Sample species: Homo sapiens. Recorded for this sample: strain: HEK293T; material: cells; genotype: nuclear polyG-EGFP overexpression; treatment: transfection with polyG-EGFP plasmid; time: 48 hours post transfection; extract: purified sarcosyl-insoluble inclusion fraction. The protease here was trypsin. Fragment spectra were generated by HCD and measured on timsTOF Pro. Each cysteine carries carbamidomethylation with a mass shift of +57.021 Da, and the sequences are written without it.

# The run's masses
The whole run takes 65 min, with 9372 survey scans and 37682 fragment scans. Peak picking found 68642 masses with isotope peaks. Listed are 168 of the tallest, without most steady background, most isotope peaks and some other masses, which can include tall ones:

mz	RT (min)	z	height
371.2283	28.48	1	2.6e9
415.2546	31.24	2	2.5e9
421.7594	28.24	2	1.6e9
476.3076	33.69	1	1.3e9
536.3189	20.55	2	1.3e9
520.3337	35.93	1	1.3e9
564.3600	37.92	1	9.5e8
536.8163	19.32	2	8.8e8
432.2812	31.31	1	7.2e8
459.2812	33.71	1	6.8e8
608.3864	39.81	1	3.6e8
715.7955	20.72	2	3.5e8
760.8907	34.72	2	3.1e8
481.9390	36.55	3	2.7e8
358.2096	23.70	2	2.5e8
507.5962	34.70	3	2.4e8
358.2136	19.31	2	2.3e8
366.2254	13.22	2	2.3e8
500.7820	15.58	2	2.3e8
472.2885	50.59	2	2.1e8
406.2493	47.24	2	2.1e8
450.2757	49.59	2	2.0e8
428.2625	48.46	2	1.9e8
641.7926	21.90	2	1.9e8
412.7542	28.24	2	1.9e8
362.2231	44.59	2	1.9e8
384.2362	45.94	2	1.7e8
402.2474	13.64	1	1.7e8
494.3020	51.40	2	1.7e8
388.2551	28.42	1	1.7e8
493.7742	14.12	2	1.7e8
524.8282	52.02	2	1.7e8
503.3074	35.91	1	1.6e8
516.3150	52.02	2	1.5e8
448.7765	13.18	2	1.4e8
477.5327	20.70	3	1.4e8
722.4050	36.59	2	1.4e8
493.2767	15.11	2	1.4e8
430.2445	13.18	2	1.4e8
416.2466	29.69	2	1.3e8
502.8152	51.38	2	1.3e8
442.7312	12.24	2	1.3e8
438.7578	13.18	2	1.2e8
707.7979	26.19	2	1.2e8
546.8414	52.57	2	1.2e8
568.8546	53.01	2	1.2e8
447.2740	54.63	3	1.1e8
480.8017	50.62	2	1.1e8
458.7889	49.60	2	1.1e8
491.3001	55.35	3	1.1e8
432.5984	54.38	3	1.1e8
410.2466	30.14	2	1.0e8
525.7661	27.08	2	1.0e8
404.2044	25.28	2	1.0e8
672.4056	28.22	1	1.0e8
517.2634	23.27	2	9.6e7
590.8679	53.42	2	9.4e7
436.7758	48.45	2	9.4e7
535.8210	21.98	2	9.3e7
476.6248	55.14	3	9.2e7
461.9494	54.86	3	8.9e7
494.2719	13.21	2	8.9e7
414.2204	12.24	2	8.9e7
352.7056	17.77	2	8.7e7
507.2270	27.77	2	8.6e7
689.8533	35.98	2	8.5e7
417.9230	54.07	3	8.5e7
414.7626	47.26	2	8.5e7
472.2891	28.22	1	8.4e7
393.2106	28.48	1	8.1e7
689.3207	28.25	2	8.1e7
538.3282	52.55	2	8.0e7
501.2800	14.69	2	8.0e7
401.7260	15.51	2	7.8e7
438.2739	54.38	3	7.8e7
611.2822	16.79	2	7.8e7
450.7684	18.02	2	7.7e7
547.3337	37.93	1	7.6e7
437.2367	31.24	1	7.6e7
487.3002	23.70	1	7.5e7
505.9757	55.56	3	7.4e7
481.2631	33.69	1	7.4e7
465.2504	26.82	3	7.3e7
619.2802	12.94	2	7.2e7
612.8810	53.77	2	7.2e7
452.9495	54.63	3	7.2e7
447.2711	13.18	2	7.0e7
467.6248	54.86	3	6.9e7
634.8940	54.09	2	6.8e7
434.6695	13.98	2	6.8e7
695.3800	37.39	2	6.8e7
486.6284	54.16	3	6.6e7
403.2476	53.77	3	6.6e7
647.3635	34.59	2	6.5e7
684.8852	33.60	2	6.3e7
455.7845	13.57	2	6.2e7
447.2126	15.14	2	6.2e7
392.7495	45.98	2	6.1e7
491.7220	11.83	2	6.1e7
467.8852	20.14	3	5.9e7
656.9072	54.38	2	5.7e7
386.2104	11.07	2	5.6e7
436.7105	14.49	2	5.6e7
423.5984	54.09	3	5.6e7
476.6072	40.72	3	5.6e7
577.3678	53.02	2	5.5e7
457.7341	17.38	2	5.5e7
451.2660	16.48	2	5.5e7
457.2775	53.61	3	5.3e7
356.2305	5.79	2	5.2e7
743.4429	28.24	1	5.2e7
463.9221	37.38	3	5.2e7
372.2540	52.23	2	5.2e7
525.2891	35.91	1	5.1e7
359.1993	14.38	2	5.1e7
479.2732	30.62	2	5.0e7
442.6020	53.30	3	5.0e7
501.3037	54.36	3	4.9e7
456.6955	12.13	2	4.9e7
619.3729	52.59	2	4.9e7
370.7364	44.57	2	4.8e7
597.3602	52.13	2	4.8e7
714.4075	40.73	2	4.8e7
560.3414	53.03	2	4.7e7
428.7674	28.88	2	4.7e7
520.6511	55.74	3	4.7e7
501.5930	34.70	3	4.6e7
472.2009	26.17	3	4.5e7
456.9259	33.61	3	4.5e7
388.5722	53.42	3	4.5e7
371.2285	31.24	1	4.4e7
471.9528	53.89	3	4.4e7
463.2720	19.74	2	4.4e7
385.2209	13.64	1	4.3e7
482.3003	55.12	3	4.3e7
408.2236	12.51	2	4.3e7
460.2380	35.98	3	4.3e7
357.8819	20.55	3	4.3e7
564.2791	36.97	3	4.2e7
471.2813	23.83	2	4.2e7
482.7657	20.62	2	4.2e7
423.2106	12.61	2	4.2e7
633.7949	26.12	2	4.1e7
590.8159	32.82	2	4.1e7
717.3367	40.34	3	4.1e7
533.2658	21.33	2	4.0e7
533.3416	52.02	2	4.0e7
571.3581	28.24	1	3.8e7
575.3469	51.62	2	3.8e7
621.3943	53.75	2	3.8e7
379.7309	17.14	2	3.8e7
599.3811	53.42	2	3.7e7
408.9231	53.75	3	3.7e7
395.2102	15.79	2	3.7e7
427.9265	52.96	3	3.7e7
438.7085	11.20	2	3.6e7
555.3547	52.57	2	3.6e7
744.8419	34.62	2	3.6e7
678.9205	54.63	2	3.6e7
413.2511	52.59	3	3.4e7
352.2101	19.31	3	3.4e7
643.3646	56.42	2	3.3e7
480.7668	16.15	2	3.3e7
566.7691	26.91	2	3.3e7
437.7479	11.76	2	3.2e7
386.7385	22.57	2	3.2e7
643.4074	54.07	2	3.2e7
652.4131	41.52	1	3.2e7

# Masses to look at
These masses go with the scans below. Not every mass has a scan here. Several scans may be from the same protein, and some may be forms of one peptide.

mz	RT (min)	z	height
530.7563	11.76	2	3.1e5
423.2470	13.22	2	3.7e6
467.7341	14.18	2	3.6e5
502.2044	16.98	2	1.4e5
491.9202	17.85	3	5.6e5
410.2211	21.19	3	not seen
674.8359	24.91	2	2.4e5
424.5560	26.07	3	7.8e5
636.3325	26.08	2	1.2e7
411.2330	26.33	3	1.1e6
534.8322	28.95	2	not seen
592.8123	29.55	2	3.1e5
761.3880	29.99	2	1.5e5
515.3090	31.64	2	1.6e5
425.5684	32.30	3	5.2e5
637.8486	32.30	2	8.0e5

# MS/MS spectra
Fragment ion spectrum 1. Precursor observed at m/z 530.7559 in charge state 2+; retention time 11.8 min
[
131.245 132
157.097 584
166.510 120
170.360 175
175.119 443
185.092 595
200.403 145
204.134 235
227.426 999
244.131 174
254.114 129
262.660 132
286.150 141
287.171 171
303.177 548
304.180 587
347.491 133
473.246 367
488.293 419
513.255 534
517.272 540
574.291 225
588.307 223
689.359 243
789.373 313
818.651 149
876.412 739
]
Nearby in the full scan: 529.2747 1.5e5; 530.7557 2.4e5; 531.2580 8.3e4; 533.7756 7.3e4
Assigned peaks:
876.412 → y8+
185.092 → b2+
157.097 → a2+
175.119 → y1+
473.246 → y4+
789.373 → y7+
574.291 → y5+
244.131 → a3+
254.114 → b3-H2O+
Peptide: SPSSQTPNSR
Certainty: secure, 99%
Source protein: Denticleless protein homolog (DTL, Q9NZJ0)

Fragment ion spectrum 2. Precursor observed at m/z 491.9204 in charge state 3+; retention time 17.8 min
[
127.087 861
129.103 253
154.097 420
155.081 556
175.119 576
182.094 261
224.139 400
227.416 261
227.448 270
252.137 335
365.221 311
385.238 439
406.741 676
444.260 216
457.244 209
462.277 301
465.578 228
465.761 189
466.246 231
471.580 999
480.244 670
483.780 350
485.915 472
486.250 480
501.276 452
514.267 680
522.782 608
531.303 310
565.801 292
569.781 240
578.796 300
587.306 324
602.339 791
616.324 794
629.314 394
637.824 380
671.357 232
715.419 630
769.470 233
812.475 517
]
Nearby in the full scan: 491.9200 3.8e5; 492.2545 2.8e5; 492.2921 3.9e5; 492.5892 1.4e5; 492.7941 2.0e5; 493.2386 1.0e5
Assigned peaks:
514.267 → y8-NH3++
522.782 → y8++
175.119 → y1+
486.250 → parent-NH3+++
485.915 → parent-H2O+++
629.314 → y10-NH3++
637.824 → y10++
587.306 → y9++
578.796 → y9-NH3++
182.094 → b2-H2O+
671.357 → y5-NH3+
457.244 → y7-NH3++
465.761 → y7++
Peptide: QATENAK[+43.0058]EEVRR
Certainty: outside chance, 35%
Source protein: Elongation factor 1-gamma (EEF1G, P26641), if the peptide is right

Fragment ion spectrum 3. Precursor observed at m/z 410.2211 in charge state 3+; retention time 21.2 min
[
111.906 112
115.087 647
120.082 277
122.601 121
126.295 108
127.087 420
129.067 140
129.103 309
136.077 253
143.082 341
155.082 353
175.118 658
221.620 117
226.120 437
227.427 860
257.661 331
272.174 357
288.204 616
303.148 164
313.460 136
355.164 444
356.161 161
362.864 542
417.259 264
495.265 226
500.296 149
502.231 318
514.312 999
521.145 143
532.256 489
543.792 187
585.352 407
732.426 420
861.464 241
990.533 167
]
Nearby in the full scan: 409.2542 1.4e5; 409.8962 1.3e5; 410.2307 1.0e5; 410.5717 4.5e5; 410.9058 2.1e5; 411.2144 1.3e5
Assigned peaks:
514.312 → y4+
175.118 → y1+
115.087 → a2+
362.864 → y10+++
355.164 → PGAE internal
226.120 → APG internal
127.087 → PG-CO internal
732.426 → y6+
585.352 → y5+
155.082 → PG internal
143.082 → b2+
257.661 → y4++
502.231 → PGAEF internal
120.082 → F immonium
417.259 → y3+
861.464 → y7+
495.265 → y9++
543.792 → y10++
129.067 → GA internal
Peptide: AAPGAEFAPNKR
Certainty: secure, 99%
Source protein: Non-POU domain-containing octamer-binding protein (NONO, Q15233)

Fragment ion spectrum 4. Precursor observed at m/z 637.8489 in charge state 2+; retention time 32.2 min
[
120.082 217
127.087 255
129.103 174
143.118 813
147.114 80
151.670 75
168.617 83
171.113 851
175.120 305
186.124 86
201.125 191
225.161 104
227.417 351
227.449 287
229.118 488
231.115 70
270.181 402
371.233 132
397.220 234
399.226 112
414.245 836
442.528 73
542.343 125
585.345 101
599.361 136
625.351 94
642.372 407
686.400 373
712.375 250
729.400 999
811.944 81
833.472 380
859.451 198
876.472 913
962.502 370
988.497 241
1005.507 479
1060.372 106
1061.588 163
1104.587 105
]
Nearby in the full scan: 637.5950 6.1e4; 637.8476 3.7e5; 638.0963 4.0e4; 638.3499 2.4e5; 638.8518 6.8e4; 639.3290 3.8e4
Assigned peaks:
729.400 → y7+
876.472 → y8+
171.113 → b2+
414.245 → y4+
143.118 → a2+
229.118 → VE internal
1005.507 → y9+
642.372 → y6+
270.181 → b3+
175.120 → y1+
712.375 → y7-NH3+
988.497 → y9-NH3+
397.220 → y4-NH3+
120.082 → F immonium
859.451 → y8-NH3+
201.125 → VE-CO internal
399.226 → b4+
1104.587 → y10+
585.345 → y5+
625.351 → y6-NH3+
Peptide: GIVEFSGK[+43.0058]PAAR
Certainty: probable, 90%
Source protein: Non-POU domain-containing octamer-binding protein (NONO, Q15233)

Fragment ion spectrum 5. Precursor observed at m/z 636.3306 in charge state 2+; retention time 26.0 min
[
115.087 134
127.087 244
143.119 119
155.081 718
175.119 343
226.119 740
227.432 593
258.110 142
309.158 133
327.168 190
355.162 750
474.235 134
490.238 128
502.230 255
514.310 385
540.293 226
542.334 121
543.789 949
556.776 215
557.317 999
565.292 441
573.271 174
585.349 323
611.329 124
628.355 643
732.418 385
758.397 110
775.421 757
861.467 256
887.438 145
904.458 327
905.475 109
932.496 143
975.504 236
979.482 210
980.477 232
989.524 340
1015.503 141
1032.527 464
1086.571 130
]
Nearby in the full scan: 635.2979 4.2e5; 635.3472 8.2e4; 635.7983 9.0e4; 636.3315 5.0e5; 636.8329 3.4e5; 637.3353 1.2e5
Relative to scan 3, this peptide measures about 43.01 Da heavier. Recurring here: scan 3's y1+. Moved by the same mass, divided by the ion's charge: that scan's y4+ to 557.317, y5+ to 628.355, y6+ to 775.421, y7+ to 904.458, y10++ to 565.292.
Assigned peaks:
557.317 → y4+
775.421 → y6+
355.162 → PGAE internal
226.119 → APG internal
155.081 → PG internal
628.355 → y5+
1032.527 → y9+
565.292 → y10++
175.119 → y1+
904.458 → y7+
502.230 → PGAEF internal
127.087 → PG-CO internal
975.504 → y8+
540.293 → y4-NH3+
556.776 → y10-NH3++
573.271 → PGAEFA internal
887.438 → y7-NH3+
258.110 → GAE internal
1015.503 → y9-NH3+
115.087 → a2+
611.329 → y5-NH3+
758.397 → y6-NH3+
Peptide: AAPGAEFAPNK[+43.0058]R
Certainty: probable, 90%
Source protein: Non-POU domain-containing octamer-binding protein (NONO, Q15233)

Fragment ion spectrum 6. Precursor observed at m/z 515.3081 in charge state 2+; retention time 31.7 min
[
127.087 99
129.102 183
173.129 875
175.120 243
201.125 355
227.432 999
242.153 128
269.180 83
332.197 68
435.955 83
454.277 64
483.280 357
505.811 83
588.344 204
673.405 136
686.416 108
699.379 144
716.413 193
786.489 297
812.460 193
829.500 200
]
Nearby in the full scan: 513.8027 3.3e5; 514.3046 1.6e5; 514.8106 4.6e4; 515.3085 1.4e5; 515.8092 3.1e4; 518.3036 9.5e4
Assigned peaks:
173.129 → a2+
201.125 → b2+
175.120 → y1+
588.344 → y4+
829.500 → y6+
812.460 → y6-NH3+
716.413 → y5+
699.379 → y5-NH3+
242.153 → LQ internal
Peptide: TVLQEIK[+43.0058]R
Certainty: probable, 85%
Source protein: PHD finger protein 6 (PHF6, Q8IWS0)

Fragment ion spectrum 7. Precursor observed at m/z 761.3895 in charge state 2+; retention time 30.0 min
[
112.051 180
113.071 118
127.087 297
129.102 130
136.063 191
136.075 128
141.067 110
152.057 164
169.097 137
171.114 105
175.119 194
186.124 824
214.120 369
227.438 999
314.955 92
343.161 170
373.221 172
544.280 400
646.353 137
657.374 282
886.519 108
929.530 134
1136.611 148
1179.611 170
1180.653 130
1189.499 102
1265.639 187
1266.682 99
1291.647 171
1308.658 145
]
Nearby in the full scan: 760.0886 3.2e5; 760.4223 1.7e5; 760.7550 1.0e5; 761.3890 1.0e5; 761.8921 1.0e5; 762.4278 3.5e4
Assigned peaks:
186.124 → a2+
544.280 → y5+
214.120 → b2+
657.374 → y6+
175.119 → y1+
373.221 → y3+
1291.647 → y11-NH3+
343.161 → b3+
1179.611 → y10+
1308.658 → y11+
929.530 → y8+
136.075 → Y immonium
171.114 → LG internal
Peptide: NVESYTK[+43.0058]LGNPTR
Certainty: favoured, 80%
Source protein: Dolichyl-diphosphooligosaccharide--protein glycosyltransferase subunit 1 (RPN1, P04843), if the peptide is right

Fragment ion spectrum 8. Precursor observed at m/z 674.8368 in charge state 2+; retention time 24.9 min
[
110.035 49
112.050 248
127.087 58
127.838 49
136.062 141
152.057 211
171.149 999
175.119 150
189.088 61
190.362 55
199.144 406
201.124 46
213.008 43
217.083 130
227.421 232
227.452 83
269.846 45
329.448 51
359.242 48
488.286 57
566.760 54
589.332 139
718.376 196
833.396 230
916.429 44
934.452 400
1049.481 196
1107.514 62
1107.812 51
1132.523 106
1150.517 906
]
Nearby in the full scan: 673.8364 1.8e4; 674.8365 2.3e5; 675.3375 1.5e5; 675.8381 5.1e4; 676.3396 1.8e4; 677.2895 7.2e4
Assigned peaks:
171.149 → a2+
1150.517 → y10+
199.144 → b2+
934.452 → y8+
833.396 → y7+
1049.481 → y9+
718.376 → y6+
175.119 → y1+
589.332 → y5+
217.083 → TD internal
1132.523 → y10-H2O+
189.088 → TD-CO internal
488.286 → y4+
566.760 → y10-H2O++
359.242 → y3+
201.124 → VT internal
916.429 → y8-H2O+
Peptide: VVTDTDETELAR
Certainty: secure, 99%
Source protein: Eukaryotic translation initiation factor 2 subunit 1 (EIF2S1, P05198)

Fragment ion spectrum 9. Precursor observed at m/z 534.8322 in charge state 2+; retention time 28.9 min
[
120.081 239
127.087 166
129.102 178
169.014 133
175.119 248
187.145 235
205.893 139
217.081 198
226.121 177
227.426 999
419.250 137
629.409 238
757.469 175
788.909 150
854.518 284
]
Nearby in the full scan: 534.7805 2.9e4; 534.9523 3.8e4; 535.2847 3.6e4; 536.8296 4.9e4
Assigned peaks:
854.518 → y7+
175.119 → y1+
629.409 → y5+
187.145 → a2+
757.469 → y6+
419.250 → y7-NH3++
Peptide: LTPQAVK[+43.0058]IR
Certainty: probable, 85%
Source protein: Eukaryotic translation initiation factor 2 subunit 1 (EIF2S1, P05198)

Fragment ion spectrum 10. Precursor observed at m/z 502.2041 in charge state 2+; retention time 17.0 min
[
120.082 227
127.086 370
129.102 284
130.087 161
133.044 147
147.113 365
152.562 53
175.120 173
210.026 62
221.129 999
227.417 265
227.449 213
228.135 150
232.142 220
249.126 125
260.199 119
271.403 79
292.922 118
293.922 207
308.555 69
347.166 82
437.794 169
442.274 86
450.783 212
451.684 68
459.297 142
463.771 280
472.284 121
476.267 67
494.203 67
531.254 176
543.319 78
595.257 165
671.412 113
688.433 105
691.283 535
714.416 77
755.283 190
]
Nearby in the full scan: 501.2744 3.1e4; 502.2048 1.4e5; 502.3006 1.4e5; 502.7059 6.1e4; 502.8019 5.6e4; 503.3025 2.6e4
Assigned peaks:
221.129 → a2+
120.082 → F immonium
232.142 → y2+
755.283 → y6+
531.254 → y5-CH4SO+
175.120 → y1+
595.257 → y5+
133.044 → C(cam) immonium
249.126 → b2+
347.166 → y3+
451.684 → y7++
494.203 → y4+
Peptide: TFCTM[+15.9949]DGR
Certainty: secure, 99%
Source protein: Probable ATP-dependent RNA helicase DHX40 (DHX40, Q8IX18)

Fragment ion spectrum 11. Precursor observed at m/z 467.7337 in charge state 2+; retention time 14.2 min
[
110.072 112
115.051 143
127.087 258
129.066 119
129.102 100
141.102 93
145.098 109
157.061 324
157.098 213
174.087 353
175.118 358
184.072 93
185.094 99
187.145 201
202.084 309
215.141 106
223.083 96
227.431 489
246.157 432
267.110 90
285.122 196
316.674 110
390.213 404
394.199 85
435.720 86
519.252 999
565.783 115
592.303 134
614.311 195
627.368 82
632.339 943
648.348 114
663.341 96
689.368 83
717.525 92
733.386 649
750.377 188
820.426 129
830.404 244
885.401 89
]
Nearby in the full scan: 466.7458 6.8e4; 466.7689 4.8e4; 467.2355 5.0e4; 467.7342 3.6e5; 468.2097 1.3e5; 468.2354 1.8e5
Assigned peaks:
519.252 → y4+
632.339 → y5+
733.386 → y6+
390.213 → y3+
175.118 → y1+
174.087 → a2+
202.084 → b2+
187.145 → TI-CO internal
285.122 → b3-H2O+
820.426 → y7+
316.674 → y5++
215.141 → TI internal
184.072 → b2-H2O+
Peptide: NSTIENTR
Certainty: secure, 99%
Source protein: Mothers against decapentaplegic homolog 5 (SMAD5, Q99717) (or a close relative)

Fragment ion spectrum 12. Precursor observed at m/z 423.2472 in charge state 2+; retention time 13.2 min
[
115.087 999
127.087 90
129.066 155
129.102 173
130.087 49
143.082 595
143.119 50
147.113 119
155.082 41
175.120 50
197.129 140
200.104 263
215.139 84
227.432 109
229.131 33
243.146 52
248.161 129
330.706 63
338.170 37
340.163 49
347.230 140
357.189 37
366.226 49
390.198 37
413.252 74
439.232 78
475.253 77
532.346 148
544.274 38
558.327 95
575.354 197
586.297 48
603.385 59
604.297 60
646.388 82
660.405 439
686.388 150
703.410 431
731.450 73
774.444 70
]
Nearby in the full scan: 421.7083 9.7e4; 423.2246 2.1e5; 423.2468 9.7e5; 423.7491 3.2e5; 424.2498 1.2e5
Assigned peaks:
115.087 → a2+
143.082 → b2+
703.410 → y7+
200.104 → b3+
575.354 → y5+
129.102 → y1-H2O+
129.066 → AG internal
686.388 → y7-NH3+
347.230 → y3+
248.161 → y2+
147.113 → y1+
558.327 → y5-NH3+
646.388 → y6+
774.444 → y8+
130.087 → y1-NH3+
357.189 → GAGK[+43.0058] internal
229.131 → GK[+43.0058] internal
Peptide: AAGAGK[+43.0058]VTK
Certainty: probable, 90%
Source protein: Elongation factor 1-alpha 1 (EEF1A1, P68104) (or a close relative)

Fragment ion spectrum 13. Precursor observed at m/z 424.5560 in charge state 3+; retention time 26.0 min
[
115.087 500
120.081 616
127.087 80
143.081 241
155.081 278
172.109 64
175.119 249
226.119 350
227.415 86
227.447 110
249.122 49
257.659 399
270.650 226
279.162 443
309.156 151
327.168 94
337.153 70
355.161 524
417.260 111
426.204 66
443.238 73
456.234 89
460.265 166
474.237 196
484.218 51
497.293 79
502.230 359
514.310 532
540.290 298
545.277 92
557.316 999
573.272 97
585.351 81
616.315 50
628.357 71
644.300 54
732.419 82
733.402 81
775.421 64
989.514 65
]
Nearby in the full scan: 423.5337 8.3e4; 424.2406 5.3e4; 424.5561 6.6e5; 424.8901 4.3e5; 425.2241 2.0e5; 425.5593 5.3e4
Same neutral mass as scan 5, at another charge and at about the same time. The peaks in common include scan 5's y1+, y4+, y5+ and y6+.
Assigned peaks:
557.316 → y4+
120.081 → F immonium
355.161 → PGAE internal
115.087 → a2+
279.162 → y4++
502.230 → PGAEF internal
226.119 → APG internal
540.290 → y4-NH3+
155.081 → PG internal
175.119 → y1+
143.081 → b2+
270.650 → y4-NH3++
460.265 → y3+
127.087 → PG-CO internal
443.238 → y3-NH3+
628.357 → y5+
775.421 → y6+
644.300 → b7+
Peptide: AAPGAEFAPNK[+43.0058]R
Certainty: probable, 90%
Source protein: Non-POU domain-containing octamer-binding protein (NONO, Q15233)

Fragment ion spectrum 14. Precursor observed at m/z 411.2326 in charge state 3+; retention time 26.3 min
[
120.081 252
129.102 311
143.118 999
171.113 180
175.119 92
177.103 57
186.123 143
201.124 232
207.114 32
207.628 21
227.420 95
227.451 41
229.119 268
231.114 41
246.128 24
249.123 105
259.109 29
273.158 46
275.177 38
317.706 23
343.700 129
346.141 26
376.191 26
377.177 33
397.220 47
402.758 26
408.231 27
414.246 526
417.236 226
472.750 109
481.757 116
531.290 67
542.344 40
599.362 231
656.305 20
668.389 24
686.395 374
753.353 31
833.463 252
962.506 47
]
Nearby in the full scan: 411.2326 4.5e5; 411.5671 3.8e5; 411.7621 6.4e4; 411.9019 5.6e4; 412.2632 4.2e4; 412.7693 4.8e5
Relative to scan 4, the neutral mass is about 43.01 Da lighter. Recurring here: that scan's b2+, y1+ and y4+. Shifted by that mass: that scan's y5+ to 542.344, y6+ to 599.362, y7+ to 686.395, y8+ to 833.463, y9+ to 962.506.
Assigned peaks:
143.118 → a2+
414.246 → y4+
686.395 → y7+
229.119 → VE internal
833.463 → y8+
120.081 → F immonium
201.124 → VE-CO internal
599.362 → y6+
417.236 → y8++
171.113 → b2+
186.123 → GK internal
343.700 → y7++
481.757 → y9++
472.750 → y9-H2O++
175.119 → y1+
531.290 → y10++
962.506 → y9+
397.220 → y4-NH3+
273.158 → SGK internal
542.344 → y5+
408.231 → y8-H2O++
668.389 → y7-H2O+
207.628 → y4++
Peptide: GIVEFSGKPAAR
Certainty: secure, 99%
Source protein: Non-POU domain-containing octamer-binding protein (NONO, Q15233)

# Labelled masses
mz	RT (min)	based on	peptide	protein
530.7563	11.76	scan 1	SPSSQTPNSR	DTL
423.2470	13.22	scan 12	AAGAGK[+43.0058]VTK	EEF1A1 (or a close relative)
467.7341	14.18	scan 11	NSTIENTR	SMAD5 (or a close relative)
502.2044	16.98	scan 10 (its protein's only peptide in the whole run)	TFCTM[+15.9949]DGR	DHX40 (rests on one peptide)
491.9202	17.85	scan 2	QATENAK[+43.0058]EEVRR (only a guess)	EEF1G, if the peptide is right
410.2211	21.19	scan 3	AAPGAEFAPNKR	NONO
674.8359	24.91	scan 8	VVTDTDETELAR	EIF2S1
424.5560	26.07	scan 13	AAPGAEFAPNK[+43.0058]R	NONO
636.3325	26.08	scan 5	AAPGAEFAPNK[+43.0058]R	NONO
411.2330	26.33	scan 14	GIVEFSGKPAAR	NONO
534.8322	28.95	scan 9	LTPQAVK[+43.0058]IR	EIF2S1
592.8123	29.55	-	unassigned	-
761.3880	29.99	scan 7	NVESYTK[+43.0058]LGNPTR (uncertain)	RPN1, if the peptide is right
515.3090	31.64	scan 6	TVLQEIK[+43.0058]R	PHF6
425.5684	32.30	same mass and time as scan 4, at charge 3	GIVEFSGK[+43.0058]PAAR	NONO
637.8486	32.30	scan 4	GIVEFSGK[+43.0058]PAAR	NONO

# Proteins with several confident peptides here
- Scans 3, 4, 5, 13 and 14: 2 peptides of Non-POU domain-containing octamer-binding protein (NONO, Q15233). These scans cover residues 191-202 and 457-468 of its 471 residues.
- Scans 8 and 9: 2 peptides of Eukaryotic translation initiation factor 2 subunit 1 (EIF2S1, P05198). These scans cover residues 184-192 and 277-288 of its 315 residues.